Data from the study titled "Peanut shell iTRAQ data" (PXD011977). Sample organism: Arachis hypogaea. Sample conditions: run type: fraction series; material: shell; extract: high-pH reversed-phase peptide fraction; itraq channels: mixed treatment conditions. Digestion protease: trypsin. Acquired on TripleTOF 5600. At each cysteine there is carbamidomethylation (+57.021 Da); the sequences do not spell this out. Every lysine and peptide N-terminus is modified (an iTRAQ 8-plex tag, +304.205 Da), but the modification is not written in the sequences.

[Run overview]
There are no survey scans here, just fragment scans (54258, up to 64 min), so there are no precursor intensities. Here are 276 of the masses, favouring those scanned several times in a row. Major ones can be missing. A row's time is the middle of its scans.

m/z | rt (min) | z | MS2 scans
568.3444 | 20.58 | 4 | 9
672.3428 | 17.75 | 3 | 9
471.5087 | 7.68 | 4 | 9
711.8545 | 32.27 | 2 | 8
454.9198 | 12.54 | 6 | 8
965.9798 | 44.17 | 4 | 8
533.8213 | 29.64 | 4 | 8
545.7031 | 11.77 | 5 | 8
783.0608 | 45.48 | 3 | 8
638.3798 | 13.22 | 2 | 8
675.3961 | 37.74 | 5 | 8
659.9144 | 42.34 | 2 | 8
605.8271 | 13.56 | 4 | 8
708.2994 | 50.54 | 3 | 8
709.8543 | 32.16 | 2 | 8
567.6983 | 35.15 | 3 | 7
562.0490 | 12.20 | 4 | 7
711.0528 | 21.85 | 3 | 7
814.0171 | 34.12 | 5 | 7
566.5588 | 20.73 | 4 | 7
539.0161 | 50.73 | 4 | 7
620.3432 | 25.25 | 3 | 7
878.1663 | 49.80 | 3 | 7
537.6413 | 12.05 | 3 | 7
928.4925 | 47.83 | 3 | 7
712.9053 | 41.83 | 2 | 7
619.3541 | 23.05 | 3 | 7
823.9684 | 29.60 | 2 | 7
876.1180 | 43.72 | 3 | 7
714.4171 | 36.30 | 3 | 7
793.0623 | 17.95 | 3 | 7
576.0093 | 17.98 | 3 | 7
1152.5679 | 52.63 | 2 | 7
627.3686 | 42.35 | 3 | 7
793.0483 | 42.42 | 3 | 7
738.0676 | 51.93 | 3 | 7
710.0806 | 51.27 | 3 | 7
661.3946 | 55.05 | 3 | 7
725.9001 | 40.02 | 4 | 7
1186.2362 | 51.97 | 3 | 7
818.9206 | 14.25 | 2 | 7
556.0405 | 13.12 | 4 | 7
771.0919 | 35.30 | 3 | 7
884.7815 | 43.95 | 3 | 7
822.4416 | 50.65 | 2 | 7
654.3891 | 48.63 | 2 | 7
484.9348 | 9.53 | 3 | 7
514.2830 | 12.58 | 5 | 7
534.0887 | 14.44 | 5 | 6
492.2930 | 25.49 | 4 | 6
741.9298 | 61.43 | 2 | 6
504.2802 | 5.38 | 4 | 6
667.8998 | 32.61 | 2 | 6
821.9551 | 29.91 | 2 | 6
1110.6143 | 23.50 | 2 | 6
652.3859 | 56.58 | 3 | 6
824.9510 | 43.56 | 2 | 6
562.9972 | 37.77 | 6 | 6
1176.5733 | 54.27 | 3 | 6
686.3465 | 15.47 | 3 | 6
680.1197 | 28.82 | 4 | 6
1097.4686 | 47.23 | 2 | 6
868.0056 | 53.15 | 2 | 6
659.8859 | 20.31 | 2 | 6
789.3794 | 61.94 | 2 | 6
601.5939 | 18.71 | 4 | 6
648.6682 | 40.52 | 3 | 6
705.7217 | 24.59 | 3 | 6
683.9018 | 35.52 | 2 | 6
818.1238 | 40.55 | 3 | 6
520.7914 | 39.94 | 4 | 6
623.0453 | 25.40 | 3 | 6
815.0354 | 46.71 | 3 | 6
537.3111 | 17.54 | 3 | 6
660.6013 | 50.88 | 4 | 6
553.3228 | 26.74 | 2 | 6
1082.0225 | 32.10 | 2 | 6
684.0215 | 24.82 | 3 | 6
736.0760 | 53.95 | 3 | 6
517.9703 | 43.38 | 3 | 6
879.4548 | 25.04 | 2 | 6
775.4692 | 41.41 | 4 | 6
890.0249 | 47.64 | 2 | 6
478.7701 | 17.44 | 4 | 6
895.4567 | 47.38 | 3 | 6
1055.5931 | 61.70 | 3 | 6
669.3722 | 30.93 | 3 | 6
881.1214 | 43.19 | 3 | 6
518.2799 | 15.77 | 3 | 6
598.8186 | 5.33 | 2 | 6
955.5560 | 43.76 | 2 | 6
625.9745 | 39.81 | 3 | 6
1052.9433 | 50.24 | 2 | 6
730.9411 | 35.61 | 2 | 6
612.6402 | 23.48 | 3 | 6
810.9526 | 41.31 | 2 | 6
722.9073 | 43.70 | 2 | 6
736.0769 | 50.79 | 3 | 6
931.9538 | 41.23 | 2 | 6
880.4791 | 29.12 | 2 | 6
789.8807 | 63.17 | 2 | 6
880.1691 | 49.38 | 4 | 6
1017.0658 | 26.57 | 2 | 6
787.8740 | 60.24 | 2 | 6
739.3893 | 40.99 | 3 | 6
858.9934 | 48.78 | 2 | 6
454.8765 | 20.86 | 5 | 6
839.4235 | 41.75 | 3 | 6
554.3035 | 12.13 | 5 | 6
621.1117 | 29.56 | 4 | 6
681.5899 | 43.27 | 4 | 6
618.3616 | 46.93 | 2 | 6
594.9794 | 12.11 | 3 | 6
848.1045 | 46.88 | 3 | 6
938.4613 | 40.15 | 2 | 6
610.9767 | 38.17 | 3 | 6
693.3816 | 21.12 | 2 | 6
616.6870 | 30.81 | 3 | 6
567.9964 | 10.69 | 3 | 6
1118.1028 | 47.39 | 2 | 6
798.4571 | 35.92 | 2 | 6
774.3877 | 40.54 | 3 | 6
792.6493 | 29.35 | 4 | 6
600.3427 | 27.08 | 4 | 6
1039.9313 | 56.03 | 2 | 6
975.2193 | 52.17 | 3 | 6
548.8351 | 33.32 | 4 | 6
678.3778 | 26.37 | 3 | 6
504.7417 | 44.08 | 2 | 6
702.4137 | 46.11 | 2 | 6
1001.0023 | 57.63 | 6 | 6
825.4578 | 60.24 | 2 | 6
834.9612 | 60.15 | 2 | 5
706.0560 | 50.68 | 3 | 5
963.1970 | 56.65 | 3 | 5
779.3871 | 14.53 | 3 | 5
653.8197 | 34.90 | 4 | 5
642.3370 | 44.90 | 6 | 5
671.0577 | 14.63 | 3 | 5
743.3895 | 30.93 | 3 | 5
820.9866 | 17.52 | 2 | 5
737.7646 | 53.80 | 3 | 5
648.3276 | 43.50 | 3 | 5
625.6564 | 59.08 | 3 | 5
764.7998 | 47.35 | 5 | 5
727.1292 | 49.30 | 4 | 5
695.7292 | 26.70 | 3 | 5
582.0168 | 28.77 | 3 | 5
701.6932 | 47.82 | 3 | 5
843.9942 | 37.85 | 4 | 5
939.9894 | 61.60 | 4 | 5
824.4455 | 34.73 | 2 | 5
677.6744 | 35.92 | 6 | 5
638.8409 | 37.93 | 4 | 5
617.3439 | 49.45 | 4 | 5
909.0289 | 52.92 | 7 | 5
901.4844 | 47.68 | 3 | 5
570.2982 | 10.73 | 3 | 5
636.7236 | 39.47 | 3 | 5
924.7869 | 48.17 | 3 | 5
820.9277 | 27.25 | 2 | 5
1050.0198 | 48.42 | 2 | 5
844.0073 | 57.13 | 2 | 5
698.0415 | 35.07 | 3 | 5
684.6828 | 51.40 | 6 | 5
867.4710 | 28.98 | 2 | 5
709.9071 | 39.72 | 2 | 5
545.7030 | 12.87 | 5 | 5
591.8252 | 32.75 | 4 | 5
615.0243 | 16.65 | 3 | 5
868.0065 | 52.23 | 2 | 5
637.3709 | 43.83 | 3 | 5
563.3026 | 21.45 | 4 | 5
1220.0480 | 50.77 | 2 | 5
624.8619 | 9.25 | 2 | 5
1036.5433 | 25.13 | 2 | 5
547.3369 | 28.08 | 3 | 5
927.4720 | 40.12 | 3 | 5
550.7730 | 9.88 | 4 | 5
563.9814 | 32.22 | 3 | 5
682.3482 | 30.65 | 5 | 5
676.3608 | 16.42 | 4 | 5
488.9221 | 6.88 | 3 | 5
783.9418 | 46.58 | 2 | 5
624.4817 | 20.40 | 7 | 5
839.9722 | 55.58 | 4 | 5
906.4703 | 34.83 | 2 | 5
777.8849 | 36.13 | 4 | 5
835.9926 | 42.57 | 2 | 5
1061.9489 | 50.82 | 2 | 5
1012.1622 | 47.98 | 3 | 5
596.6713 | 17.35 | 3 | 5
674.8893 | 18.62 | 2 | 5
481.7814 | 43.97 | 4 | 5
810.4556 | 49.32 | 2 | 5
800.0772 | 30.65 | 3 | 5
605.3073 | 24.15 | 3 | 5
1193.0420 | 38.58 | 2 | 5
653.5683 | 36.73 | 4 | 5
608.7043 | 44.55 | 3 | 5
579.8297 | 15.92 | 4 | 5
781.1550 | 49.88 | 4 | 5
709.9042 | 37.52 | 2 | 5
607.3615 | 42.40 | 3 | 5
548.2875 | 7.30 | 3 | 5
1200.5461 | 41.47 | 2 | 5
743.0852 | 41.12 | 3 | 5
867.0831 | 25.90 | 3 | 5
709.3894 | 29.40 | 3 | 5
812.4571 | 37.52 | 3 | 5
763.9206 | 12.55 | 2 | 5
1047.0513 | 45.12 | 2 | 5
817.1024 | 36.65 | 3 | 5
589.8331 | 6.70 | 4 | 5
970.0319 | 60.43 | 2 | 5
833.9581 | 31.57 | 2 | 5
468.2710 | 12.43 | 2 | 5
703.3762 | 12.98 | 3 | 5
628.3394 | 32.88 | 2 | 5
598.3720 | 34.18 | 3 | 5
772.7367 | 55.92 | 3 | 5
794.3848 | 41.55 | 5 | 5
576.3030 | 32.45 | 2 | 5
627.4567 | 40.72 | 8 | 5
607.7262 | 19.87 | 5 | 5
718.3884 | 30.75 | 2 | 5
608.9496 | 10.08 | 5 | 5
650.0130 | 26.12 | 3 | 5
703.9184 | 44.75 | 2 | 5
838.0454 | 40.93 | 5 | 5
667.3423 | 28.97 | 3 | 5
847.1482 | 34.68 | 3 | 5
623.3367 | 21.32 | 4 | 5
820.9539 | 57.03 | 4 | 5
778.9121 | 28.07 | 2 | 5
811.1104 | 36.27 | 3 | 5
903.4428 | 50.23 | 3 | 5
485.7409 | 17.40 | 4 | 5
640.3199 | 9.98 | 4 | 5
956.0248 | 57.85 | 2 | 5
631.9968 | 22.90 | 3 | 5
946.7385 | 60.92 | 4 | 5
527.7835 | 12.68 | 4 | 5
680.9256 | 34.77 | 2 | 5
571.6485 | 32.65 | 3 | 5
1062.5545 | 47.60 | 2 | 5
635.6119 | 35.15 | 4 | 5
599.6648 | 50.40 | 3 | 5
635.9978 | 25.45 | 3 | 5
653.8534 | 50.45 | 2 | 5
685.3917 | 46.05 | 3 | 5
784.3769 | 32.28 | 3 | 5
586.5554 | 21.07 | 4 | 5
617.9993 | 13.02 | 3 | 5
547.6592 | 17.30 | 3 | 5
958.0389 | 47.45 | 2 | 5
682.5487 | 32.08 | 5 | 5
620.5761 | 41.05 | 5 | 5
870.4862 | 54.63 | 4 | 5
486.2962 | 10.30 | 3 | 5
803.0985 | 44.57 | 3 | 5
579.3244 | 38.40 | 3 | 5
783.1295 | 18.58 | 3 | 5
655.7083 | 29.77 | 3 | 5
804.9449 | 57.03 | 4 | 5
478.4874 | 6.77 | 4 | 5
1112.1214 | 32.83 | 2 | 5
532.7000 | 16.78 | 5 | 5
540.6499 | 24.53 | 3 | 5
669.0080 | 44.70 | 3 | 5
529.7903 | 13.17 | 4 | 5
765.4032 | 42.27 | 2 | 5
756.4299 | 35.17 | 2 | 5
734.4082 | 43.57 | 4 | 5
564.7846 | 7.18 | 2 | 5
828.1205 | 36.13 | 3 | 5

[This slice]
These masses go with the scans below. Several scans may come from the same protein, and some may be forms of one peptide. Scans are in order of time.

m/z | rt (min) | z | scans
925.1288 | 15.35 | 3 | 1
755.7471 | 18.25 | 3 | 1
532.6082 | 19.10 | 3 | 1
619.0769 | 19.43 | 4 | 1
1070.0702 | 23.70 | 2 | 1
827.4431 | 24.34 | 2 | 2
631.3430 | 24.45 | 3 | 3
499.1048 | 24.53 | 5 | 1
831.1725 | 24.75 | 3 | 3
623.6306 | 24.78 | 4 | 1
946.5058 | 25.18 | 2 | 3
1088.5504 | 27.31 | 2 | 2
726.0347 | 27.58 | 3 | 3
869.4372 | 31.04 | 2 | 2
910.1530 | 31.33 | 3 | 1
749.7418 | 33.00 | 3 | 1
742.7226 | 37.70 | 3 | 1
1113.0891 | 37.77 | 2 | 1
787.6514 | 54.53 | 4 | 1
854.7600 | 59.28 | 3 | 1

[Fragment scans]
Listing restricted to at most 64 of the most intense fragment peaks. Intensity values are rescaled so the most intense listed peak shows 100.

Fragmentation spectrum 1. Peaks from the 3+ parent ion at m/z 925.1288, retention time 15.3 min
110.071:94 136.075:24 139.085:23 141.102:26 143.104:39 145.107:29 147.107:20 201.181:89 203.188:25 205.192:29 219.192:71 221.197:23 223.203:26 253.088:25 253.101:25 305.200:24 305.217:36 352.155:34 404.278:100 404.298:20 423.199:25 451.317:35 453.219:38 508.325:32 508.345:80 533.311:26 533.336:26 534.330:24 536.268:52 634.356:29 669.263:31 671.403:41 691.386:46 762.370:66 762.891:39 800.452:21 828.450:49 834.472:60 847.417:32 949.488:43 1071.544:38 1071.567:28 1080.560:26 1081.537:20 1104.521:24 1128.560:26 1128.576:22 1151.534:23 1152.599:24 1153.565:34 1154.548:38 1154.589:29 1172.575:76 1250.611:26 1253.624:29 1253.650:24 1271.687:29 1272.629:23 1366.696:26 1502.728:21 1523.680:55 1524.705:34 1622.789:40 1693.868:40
Proposed peptide: VETGHQDTVHDVAMDYYGK
Estimated confidence: high
Matched peaks: H immonium 110.071; Y immonium 136.075; b1 404.278; int HDVA 423.199; y1 451.317; y2 508.345; b7^2 536.268; y3 671.403; b4 691.386; b11^2 762.370; a5 800.452; b5 828.450; y4 834.472; b13^2 847.417; y5 949.488; b7 1071.544; b8-18 1154.589; b8 1172.575; b9-18 1253.650; y10 1502.728; b12 1622.789; b13 1693.868

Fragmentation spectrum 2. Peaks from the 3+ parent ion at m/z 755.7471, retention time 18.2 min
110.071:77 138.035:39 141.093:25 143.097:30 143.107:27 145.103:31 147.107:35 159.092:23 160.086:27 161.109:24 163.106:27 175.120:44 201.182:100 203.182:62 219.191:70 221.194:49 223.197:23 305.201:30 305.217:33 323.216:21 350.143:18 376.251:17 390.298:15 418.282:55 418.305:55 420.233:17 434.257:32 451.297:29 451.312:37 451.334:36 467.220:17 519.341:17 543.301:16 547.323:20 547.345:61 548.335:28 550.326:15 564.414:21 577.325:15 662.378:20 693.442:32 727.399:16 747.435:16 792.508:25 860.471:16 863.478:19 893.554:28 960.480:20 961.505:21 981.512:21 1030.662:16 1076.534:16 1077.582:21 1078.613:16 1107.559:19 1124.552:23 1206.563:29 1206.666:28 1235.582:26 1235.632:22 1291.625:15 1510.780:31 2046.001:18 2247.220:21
Proposed peptide: IEPNSDFQHTVEIK
Estimated confidence: high
Matched peaks: H immonium 110.071; a1 390.298; y1 451.312; a2 519.341; b2 547.345; y3 693.442; y4 792.508; y5 893.554; b6 960.480; b7 1107.559; b8 1235.632

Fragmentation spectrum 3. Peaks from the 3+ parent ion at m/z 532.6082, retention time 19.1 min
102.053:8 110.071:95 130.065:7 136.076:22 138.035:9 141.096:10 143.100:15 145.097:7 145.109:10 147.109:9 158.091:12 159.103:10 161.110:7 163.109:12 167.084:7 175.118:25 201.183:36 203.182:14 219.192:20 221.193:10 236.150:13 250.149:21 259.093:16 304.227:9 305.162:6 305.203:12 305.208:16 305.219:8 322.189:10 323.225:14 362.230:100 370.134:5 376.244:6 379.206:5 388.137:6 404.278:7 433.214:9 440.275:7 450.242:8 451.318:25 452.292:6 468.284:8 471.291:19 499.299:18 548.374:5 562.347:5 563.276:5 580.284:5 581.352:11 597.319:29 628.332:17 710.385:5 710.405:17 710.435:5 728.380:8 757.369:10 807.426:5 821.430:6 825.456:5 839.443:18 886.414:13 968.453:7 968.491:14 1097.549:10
Proposed peptide: GHEEELFQFR
Estimated confidence: high
Matched peaks: E immonium 102.053; H immonium 110.071; y1-17 158.091; y1 175.118; b2^2 250.149; int EE 259.093; y2-17 305.162; y2 322.189; b1 362.230; y3-17 433.214; y3 450.242; a2 471.291; b2 499.299; y4-17 580.284; y4 597.319; b3 628.332; y5 710.405; b4 757.369; y6-18 821.430; y6 839.443; b5 886.414; y7 968.491

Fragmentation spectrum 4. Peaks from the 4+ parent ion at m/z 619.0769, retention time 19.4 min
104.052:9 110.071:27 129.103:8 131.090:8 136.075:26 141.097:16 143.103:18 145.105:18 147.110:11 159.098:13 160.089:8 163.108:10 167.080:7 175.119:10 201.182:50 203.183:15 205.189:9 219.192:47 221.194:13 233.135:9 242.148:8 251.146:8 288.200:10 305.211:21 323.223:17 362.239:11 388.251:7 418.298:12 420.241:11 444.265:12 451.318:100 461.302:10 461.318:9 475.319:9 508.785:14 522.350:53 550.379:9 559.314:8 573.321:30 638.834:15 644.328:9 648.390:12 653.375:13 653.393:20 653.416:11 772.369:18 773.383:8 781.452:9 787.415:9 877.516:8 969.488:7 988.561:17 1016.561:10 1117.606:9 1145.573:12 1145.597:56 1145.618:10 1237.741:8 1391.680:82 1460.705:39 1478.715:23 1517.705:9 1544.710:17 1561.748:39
Proposed peptide: RPVTEEEMN[Deamidated]STLQMAK
Estimated confidence: high
Matched peaks: M immonium 104.052; whole tag 305.211; b5^2 444.265; y1 451.318; b1 461.318; b6^2 508.785; y2 522.350; b8^2 638.834; y3 653.393; y4 781.452; y5-17 877.516; b6 1016.561; a7 1117.606; b7 1145.618; b9 1391.680; b10-18 1460.705; b10 1478.715; b11-18 1561.748

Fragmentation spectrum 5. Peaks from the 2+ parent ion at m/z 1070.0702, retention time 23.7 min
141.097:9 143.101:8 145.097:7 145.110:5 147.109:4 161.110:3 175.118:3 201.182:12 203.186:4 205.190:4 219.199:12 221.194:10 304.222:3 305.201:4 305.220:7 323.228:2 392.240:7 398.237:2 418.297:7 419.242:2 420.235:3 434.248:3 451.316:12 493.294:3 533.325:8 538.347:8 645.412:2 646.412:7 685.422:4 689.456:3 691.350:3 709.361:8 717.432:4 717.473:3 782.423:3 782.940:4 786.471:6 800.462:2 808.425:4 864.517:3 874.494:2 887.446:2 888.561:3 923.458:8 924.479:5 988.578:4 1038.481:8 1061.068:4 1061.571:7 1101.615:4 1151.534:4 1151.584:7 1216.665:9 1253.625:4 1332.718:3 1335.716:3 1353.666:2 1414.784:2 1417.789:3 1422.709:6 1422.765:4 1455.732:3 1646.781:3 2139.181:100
Proposed peptide: STSEVDDLTTTFSK
Estimated confidence: high
Matched peaks: b1 392.240; y1 451.316; b2 493.294; y2 538.347; y3 685.422; b4-18 691.350; b4 709.361; y4 786.471; b5 808.425; b6 923.458; y6 988.578; b7 1038.481; prec-18^2 1061.068; prec-17^2 1061.571; b8 1151.584; y8 1216.665; b10 1353.666

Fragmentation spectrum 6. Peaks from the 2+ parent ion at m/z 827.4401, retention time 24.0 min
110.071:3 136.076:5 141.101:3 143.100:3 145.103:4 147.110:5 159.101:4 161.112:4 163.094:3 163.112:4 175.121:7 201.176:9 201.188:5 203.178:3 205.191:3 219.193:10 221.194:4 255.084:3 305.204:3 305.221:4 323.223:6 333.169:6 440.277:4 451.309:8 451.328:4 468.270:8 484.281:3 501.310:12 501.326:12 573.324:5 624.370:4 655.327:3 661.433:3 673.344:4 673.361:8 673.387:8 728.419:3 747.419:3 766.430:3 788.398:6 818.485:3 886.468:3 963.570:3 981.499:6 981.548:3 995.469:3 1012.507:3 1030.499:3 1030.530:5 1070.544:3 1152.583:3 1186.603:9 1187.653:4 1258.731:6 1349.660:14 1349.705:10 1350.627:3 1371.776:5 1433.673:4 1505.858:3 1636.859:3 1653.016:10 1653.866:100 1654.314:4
Proposed peptide: YGVELDGDGLGVR
Estimated confidence: high
Matched peaks: Y immonium 136.076; y1 175.121; a1 440.277; b1 468.270; y5-17 484.281; y5 501.310; b3 624.370; y7 673.361; y8 788.398; y10-18 1012.507; y10 1030.530; y12 1186.603

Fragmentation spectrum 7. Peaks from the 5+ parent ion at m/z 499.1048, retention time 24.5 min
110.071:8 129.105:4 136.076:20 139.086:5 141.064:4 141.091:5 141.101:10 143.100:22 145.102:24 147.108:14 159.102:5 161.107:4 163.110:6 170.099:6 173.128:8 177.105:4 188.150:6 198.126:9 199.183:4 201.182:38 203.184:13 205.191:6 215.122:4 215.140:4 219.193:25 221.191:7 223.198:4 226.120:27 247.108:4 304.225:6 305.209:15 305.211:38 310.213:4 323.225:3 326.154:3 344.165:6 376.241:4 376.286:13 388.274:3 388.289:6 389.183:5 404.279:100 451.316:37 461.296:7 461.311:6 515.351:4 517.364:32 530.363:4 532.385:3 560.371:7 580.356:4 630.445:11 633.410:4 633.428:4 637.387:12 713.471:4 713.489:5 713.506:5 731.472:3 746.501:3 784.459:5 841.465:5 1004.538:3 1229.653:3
Proposed peptide: VILTVKPQYGFGEK
Estimated confidence: high
Matched peaks: Y immonium 136.076; whole tag 305.211; a1 376.286; int PQY 389.183; b1 404.279; y1 451.316; b2 517.364; y2 580.356; b3 630.445; y3 637.387; b4-18 713.489; int LTVK 746.501; y4 784.459; y5 841.465; y6 1004.538; y8 1229.653

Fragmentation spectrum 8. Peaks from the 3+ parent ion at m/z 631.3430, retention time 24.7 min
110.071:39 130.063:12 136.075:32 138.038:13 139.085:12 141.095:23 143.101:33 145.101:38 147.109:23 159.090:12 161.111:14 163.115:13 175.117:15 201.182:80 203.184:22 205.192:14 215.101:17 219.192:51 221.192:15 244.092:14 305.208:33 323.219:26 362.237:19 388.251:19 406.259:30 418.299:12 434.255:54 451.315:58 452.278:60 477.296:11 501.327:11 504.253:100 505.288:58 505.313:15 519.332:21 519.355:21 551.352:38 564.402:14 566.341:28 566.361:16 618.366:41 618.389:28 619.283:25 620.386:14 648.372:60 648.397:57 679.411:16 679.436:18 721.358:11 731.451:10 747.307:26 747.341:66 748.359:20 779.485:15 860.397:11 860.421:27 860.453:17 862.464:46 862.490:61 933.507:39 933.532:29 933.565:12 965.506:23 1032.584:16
Proposed peptide: TLEVDAVIGADGANSR
Estimated confidence: high
Matched peaks: y1 175.117; int GAD 244.092; b1 406.259; b2-18 501.327; y5 504.253; y6 619.283; a3 620.386; b3 648.397; y8 747.341; y9 860.421; b5 862.490; b6 933.507; b7 1032.584

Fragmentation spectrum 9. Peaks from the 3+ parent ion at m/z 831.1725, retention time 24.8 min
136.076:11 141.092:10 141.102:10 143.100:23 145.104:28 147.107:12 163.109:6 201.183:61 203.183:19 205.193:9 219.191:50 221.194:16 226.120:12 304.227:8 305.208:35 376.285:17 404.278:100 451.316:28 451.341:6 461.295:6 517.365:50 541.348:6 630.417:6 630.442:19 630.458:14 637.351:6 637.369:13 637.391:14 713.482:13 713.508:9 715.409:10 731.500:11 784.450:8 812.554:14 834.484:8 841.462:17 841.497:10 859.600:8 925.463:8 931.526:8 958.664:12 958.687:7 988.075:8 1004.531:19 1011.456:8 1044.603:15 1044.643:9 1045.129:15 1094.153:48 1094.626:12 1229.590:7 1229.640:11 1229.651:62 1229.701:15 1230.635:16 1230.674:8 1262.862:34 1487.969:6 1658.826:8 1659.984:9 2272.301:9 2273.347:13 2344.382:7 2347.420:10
The same neutral mass as scan 7, in a different charge state and at about the same time. Shared peaks include scan 7's b2, b3, y1, y3, y4, y5, y6 and y8.
Proposed peptide: VILTVKPQYGFGEK
Estimated confidence: high
Matched peaks: Y immonium 136.076; int PQ 226.120; a1 376.285; b1 404.278; y1 451.316; b2 517.365; b3 630.442; y3 637.391; b4-18 713.482; b4 731.500; y4 784.450; b5-18 812.554; y5 841.462; y11^2 931.526; y12^2 988.075; y6 1004.531; y13^2 1044.603; y8 1229.651; b6 1262.862; b8 1487.969

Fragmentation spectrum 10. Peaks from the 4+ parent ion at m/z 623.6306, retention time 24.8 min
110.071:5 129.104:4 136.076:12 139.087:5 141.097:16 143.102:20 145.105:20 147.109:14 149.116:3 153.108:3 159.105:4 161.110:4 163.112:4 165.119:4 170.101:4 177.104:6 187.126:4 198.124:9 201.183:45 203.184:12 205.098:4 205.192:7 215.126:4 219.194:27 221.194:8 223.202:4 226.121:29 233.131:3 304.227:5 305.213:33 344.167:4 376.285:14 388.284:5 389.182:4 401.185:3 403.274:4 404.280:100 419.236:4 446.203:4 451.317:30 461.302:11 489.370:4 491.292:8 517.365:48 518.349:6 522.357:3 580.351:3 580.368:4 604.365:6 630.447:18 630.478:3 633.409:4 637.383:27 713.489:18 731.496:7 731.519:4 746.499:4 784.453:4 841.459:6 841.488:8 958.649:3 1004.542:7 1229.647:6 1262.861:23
The same neutral mass as scan 9, in a different charge state and at about the same time. Shared peaks include scan 9's b4, b6, y1, y3, y4, y5, y6 and y8.
Proposed peptide: VILTVKPQYGFGEK
Estimated confidence: high
Matched peaks: Y immonium 136.076; int GF-28 177.104; int PQ-28 198.124; int GF 205.098; int PQ 226.121; whole tag 305.213; a1 376.285; int PQY 389.182; b1 404.280; int PQYG 446.203; y1 451.317; a2 489.370; b2 517.365; y2 580.368; b3 630.447; y3 637.383; b4-18 713.489; b4 731.496; y4 784.453; y5 841.459; y6 1004.542; y8 1229.647; b6 1262.861

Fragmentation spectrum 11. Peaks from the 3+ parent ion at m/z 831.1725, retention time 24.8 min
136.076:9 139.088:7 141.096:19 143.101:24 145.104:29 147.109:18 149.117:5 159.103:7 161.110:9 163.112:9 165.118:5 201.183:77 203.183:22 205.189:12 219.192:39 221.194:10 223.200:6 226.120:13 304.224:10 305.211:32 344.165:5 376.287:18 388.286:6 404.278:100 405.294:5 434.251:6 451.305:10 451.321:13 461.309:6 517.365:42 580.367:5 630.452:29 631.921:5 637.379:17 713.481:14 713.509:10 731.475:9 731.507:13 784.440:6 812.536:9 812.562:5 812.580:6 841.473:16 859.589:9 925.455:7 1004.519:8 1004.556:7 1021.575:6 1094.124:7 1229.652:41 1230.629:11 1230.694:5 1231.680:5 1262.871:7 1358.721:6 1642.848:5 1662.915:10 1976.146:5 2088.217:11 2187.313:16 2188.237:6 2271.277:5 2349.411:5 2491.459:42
The same precursor as scan 9 and at about the same time. Shared peaks include scan 9's b4, b6, y1, y3, y4, y5, y6 and y8.
Proposed peptide: VILTVKPQYGFGEK
Estimated confidence: high
Matched peaks: Y immonium 136.076; whole tag 305.211; a1 376.287; b1 404.278; y1 451.321; b2 517.365; y2 580.367; b3 630.452; y3 637.379; b4-18 713.481; b4 731.507; y4 784.440; b5-18 812.562; y5 841.473; y6 1004.519; y8 1229.652; b6 1262.871; y13 2088.217

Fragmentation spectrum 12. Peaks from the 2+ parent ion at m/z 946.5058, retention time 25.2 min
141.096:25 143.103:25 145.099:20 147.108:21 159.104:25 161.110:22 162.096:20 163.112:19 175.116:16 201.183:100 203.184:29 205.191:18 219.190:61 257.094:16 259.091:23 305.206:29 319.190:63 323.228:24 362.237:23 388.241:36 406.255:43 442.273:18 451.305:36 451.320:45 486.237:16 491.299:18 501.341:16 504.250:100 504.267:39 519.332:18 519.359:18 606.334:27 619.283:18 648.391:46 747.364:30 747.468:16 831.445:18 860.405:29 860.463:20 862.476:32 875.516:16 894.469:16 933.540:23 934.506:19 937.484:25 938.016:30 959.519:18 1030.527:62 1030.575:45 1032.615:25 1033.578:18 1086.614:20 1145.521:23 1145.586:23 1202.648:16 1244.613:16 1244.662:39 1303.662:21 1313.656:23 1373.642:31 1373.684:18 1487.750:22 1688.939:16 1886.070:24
The same neutral mass as scan 8, at another charge and at about the same time. Recurring here: that scan's b1, b3, b5, y1, y5, y6 and y9.
Proposed peptide: TLEVDAVIGADGANSR
Estimated confidence: high
Matched peaks: y1 175.116; b1 406.255; y5-18 486.237; b2-18 501.341; y5 504.250; b2 519.332; y6 619.283; b3 648.391; b4 747.468; y9 860.405; b5 862.476; prec-18^2 937.484; y11 1030.527; y13 1244.613; y14 1373.684

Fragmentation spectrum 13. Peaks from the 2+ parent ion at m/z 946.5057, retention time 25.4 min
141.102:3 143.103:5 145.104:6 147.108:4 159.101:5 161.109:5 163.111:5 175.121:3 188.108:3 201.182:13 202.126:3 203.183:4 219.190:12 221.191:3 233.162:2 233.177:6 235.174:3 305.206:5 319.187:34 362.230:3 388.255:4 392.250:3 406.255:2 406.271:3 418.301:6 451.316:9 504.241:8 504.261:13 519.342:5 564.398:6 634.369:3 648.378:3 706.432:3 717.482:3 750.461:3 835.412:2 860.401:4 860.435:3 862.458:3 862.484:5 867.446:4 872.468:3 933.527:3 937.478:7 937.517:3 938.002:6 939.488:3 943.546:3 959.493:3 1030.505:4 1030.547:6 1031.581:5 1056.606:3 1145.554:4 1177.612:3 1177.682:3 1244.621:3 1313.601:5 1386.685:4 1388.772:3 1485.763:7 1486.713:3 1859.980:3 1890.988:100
Same precursor as scan 12 and at about the same time. The peaks in common include that scan's b1, b2, b3, b5, y1, y5, y11 and y13.
Proposed peptide: TLEVDAVIGADGANSR
Estimated confidence: high
Matched peaks: y1 175.121; b1 406.255; y5 504.261; b2 519.342; b3 648.378; y9 860.435; b5 862.484; b6 933.527; prec-18^2 937.517; prec-17^2 938.002; y10 959.493; y11 1030.547; y12 1145.554; y13 1244.621; b11 1388.772

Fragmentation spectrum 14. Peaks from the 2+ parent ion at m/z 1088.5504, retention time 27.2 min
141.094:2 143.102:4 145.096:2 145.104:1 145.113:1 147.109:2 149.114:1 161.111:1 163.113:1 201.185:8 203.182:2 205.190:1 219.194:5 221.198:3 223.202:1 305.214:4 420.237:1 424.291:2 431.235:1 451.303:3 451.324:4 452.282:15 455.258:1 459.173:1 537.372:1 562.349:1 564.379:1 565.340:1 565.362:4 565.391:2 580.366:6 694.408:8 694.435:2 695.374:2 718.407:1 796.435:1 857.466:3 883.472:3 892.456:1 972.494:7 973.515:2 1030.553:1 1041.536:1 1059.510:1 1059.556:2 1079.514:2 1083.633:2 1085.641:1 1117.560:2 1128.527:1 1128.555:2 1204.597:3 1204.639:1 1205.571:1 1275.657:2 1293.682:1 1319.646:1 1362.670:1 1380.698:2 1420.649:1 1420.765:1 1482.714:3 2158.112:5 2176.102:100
Proposed peptide: FIEYDSSFSTDEK
Estimated confidence: high
Matched peaks: whole tag 305.214; a1 424.291; y1 451.324; b1 452.282; a2 537.372; y2-18 562.349; b2 565.362; y2 580.366; b3 694.408; y3 695.374; y4 796.435; b4 857.466; y5 883.472; b5 972.494; y6 1030.553; b6-18 1041.536; b6 1059.510; y7 1117.560; b7-18 1128.555; y8 1204.597; y9 1319.646; b9-18 1362.670; y10 1482.714; prec 2176.102

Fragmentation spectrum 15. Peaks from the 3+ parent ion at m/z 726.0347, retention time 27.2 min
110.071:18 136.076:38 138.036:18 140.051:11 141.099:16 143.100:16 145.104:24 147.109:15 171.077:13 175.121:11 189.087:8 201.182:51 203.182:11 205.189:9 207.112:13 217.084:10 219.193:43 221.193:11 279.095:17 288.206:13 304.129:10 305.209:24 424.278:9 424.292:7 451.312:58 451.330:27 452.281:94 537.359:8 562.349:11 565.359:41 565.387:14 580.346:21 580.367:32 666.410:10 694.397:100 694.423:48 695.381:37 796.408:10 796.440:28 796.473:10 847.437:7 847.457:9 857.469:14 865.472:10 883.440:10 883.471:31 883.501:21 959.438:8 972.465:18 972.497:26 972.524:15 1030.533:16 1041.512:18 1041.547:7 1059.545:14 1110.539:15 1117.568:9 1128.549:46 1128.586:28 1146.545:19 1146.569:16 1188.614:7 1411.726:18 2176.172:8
The same neutral mass as scan 14, at another charge and at about the same time. The peaks in common include scan 14's b5, y1, y2, y3, y4, y5, y6 and y7.
Proposed peptide: FIEYDSSFSTDEK
Estimated confidence: high
Matched peaks: Y immonium 136.076; int ST-18 171.077; int ST 189.087; int YD 279.095; a1 424.292; y1 451.312; b1 452.281; y2-18 562.349; b2 565.359; y2 580.367; a3 666.410; b3 694.397; y3 695.381; y4 796.440; b4 857.469; y5-18 865.472; y5 883.471; b5 972.497; y6 1030.533; b6-18 1041.512; b6 1059.545; y7 1117.568; b7-18 1128.549; b7 1146.569

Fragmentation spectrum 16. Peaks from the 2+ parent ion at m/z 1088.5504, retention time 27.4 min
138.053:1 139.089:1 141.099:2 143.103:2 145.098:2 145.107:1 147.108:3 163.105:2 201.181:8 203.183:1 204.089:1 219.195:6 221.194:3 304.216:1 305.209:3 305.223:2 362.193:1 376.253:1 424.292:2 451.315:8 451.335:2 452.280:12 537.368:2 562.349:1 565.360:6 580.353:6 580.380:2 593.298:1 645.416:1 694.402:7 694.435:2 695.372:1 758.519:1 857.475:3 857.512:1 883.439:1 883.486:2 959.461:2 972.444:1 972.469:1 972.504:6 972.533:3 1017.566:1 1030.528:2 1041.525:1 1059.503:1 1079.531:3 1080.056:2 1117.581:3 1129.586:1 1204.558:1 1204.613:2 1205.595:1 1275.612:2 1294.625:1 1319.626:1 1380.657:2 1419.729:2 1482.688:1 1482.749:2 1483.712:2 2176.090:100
The same precursor as scan 14 and at about the same time. Shared peaks include that scan's b4, b5, y1, y2, y7, y8, y9 and y10.
Proposed peptide: FIEYDSSFSTDEK
Estimated confidence: high
Matched peaks: whole tag 305.209; a1 424.292; y1 451.315; b1 452.280; a2 537.368; y2-18 562.349; b2 565.360; y2 580.353; b3 694.402; b4 857.475; b5 972.504; y6 1030.528; b6-18 1041.525; prec-18^2 1079.531; prec-17^2 1080.056; y7 1117.581; y8 1204.613; b8-18 1275.612; y9 1319.626; b9 1380.657; y10 1482.688; prec 2176.090

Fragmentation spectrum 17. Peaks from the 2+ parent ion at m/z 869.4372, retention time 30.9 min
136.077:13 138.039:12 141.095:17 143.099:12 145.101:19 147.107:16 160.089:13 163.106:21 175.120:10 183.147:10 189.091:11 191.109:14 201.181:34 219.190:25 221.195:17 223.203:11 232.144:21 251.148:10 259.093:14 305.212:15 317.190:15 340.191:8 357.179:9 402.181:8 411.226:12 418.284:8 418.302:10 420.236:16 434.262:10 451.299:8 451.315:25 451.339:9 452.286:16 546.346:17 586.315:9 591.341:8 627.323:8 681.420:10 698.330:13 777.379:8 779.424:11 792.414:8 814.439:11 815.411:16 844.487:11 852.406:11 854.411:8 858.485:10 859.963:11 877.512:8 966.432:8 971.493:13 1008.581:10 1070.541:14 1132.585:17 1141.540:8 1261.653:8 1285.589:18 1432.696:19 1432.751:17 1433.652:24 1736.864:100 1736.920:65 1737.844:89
Proposed peptide: FGSLLASCSYDGR isolated at M+1
Estimated confidence: low
Matched peaks: Y immonium 136.077; y1 175.120; y2 232.144; b1 452.286; y10 1141.540; y12 1285.589; prec 1736.864

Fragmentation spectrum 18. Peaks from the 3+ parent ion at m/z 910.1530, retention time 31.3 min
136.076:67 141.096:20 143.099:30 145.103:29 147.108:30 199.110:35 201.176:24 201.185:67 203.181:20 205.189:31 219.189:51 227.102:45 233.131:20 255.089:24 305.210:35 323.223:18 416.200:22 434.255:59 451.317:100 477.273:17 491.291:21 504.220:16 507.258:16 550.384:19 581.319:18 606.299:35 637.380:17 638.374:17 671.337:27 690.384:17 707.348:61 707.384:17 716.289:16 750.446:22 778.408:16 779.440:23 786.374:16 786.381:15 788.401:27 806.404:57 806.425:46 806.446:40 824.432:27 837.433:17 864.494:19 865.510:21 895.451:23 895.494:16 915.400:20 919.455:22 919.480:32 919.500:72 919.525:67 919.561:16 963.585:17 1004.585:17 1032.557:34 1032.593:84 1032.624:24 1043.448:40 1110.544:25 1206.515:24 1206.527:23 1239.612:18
Proposed peptide: EGDTVLLPEYGGTEVNLADK
Estimated confidence: high
Matched peaks: Y immonium 136.076; whole tag 305.210; b1 434.255; y1 451.317; b3 606.299; y3 637.380; b4 707.348; b5-18 788.401; b5 806.425; y5 864.494; b6 919.500; y6 963.585; a7 1004.585; b7 1032.593

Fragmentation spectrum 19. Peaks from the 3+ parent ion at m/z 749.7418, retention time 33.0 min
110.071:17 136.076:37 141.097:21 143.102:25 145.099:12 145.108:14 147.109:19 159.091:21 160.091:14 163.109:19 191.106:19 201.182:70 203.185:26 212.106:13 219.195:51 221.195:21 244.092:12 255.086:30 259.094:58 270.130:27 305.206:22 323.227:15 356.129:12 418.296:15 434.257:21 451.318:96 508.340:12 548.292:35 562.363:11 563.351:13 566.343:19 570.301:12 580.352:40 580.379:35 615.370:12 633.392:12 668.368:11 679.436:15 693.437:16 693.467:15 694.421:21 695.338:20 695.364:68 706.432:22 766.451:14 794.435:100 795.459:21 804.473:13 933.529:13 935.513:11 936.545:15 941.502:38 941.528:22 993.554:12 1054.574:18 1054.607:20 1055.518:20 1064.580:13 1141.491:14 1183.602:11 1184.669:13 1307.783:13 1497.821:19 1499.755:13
Proposed peptide: ENFVFLEQDQLEK
Estimated confidence: high
Matched peaks: b1 434.257; y1 451.318; b2 548.292; y2 580.352; y3 693.437; b3 695.364; b4 794.435; y4-17 804.473; y5 936.545; b5 941.502; b6 1054.574; y6 1064.580

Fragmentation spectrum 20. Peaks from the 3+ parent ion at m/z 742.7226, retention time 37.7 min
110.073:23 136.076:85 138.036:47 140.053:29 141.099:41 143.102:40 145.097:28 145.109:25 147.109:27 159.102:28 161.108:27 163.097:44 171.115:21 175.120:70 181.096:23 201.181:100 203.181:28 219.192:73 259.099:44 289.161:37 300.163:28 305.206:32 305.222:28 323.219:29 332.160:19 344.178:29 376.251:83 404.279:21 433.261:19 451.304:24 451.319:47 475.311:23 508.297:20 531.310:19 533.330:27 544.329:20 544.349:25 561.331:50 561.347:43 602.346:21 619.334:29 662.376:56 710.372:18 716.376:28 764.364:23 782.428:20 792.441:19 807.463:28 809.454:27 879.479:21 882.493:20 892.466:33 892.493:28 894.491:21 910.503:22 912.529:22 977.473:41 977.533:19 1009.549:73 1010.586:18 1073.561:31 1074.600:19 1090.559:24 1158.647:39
Proposed peptide: AGQTFTIEPM[Oxidation]INAGIWR isolated at M+1
Estimated confidence: fairly high
Matched peaks: y1 175.120; y2-17 344.178; b1 376.251; y4 531.310; a3 533.330; b3 561.331; y5 602.346; b4 662.376; y6 716.376; b5 809.454; b6-18 892.493; b6 910.503; y9 1073.561

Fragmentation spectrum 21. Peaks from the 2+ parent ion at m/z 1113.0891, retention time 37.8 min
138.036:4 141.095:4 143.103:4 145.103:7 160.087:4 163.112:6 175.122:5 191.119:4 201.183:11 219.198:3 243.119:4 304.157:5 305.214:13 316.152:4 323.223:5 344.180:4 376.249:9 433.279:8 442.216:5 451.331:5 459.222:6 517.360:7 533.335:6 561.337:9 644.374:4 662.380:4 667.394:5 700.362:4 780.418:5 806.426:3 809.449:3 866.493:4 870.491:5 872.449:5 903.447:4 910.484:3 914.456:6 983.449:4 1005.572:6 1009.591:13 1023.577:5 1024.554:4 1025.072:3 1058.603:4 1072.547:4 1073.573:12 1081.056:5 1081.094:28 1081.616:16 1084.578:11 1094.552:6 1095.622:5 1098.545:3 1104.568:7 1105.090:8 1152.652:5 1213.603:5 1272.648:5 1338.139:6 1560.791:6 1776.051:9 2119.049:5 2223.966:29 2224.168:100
Proposed peptide: AGQTFTIEPM[Oxidation]INAGIWR
Estimated confidence: high
Matched peaks: y1 175.122; whole tag 305.214; b1 376.249; b2 433.279; a3 533.335; b3 561.337; b4-18 644.374; b4 662.380; y12-17^2 700.362; b5 809.449; b6 910.484; b7-18 1005.572; b7 1023.577; y9 1073.573; prec-64^2 1081.094; prec-17^2 1104.568

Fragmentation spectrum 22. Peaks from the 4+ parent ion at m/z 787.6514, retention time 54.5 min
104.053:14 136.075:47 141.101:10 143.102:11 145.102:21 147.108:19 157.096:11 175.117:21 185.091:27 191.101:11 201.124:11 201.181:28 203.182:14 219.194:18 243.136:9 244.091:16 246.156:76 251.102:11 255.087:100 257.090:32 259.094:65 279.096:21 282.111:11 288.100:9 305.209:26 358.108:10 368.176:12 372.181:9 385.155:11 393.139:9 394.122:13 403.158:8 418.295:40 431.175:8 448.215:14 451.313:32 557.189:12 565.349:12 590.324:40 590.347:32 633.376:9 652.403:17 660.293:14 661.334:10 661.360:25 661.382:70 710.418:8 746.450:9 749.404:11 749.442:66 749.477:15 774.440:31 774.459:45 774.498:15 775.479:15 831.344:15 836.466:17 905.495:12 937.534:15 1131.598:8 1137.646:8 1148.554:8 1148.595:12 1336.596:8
Proposed peptide: no confident match

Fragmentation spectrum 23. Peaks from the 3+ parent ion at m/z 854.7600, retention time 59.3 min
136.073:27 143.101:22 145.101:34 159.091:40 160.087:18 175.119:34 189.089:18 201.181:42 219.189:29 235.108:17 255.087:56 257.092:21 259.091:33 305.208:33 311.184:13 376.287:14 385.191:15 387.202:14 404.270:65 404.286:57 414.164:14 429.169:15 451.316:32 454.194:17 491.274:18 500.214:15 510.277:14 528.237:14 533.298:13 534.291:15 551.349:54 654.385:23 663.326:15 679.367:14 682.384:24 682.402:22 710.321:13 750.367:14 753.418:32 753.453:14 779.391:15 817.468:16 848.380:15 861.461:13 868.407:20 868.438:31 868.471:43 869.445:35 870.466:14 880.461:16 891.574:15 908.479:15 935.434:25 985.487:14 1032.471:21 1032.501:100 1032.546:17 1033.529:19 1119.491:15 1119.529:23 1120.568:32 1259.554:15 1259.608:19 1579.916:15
Proposed peptide: VFMADFEDALSPSWENLMR
Estimated confidence: fairly high
Matched peaks: W immonium 159.091; y1 175.119; a1 376.287; b1 404.286; int PSWE 500.214; b2 551.349; a3 654.385; b3 682.384; b4 753.418; b5 868.438; y7 935.434; y8 1032.501; y9 1119.529; b8 1259.608

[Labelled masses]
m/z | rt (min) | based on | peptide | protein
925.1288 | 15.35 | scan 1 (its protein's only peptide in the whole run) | VETGHQDTVHDVAMDYYGK | Phosphatidate cytidylyltransferase (A0A445C3C3) (rests on one peptide)
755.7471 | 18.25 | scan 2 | IEPNSDFQHTVEIK | Methionine aminopeptidase (A0A445E755)
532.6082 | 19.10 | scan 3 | GHEEELFQFR | peptidylprolyl isomerase (A0A445DGU8)
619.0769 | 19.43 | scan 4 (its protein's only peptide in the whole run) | RPVTEEEMN[Deamidated]STLQMAK | B3 domain-containing protein (A0A444YWI1) (rests on one peptide)
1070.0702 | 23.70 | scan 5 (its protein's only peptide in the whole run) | STSEVDDLTTTFSK | mRNA decay factor PAT1 domain-containing protein (A0A445BZ74) (rests on one peptide)
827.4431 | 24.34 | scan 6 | YGVELDGDGLGVR | Malate synthase (A0A445ER73)
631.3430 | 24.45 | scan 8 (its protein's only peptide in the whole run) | TLEVDAVIGADGANSR | Geranylgeranyl diphosphate reductase, chloroplastic (A0A445EJB4) (rests on one peptide)
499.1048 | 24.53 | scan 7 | VILTVKPQYGFGEK | peptidylprolyl isomerase (A0A445DGU8)
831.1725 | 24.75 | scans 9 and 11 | VILTVKPQYGFGEK | peptidylprolyl isomerase (A0A445DGU8)
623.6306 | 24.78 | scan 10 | VILTVKPQYGFGEK | peptidylprolyl isomerase (A0A445DGU8)
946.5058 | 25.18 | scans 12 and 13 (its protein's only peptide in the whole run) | TLEVDAVIGADGANSR | Geranylgeranyl diphosphate reductase, chloroplastic (A0A445EJB4) (rests on one peptide)
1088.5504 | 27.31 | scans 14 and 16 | FIEYDSSFSTDEK | peptidylprolyl isomerase (A0A445DGU8)
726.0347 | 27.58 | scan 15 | FIEYDSSFSTDEK | peptidylprolyl isomerase (A0A445DGU8)
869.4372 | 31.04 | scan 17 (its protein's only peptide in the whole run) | FGSLLASCSYDGR isolated at M+1 (uncertain) | Phosphatidate cytidylyltransferase (A0A445C3C3), if the peptide is right (rests on one peptide)
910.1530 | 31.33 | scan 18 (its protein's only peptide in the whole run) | EGDTVLLPEYGGTEVNLADK | Protein groES (A0A445B2D9) (rests on one peptide)
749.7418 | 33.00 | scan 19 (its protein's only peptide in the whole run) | ENFVFLEQDQLEK | Uncharacterized protein (A0A445D0E9) (rests on one peptide)
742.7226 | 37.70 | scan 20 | AGQTFTIEPM[Oxidation]INAGIWR isolated at M+1 | Methionine aminopeptidase (A0A445E755)
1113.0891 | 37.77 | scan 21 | AGQTFTIEPM[Oxidation]INAGIWR | Methionine aminopeptidase (A0A445E755)
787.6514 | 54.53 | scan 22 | unknown | -
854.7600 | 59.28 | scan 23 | VFMADFEDALSPSWENLMR | Malate synthase (A0A445ER73)

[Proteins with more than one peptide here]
- Scans 2, 20 and 21: 2 peptides of Methionine aminopeptidase (Ahy_A02g005431, A0A445E755). These scans cover residues 133-146 and 335-351 of its 402 residues.
- Scans 3, 7, 9, 10, 11, 14, 15 and 16: 3 peptides of peptidylprolyl isomerase (Ahy_A04g019835, A0A445DGU8). These scans cover residues 221-234, 310-319 and 426-438 of its 550 residues.
- Scans 6 and 23: 2 peptides of Malate synthase (Ahy_A01g002422, A0A445ER73). These scans cover residues 330-348 and 687-699 of its 769 residues.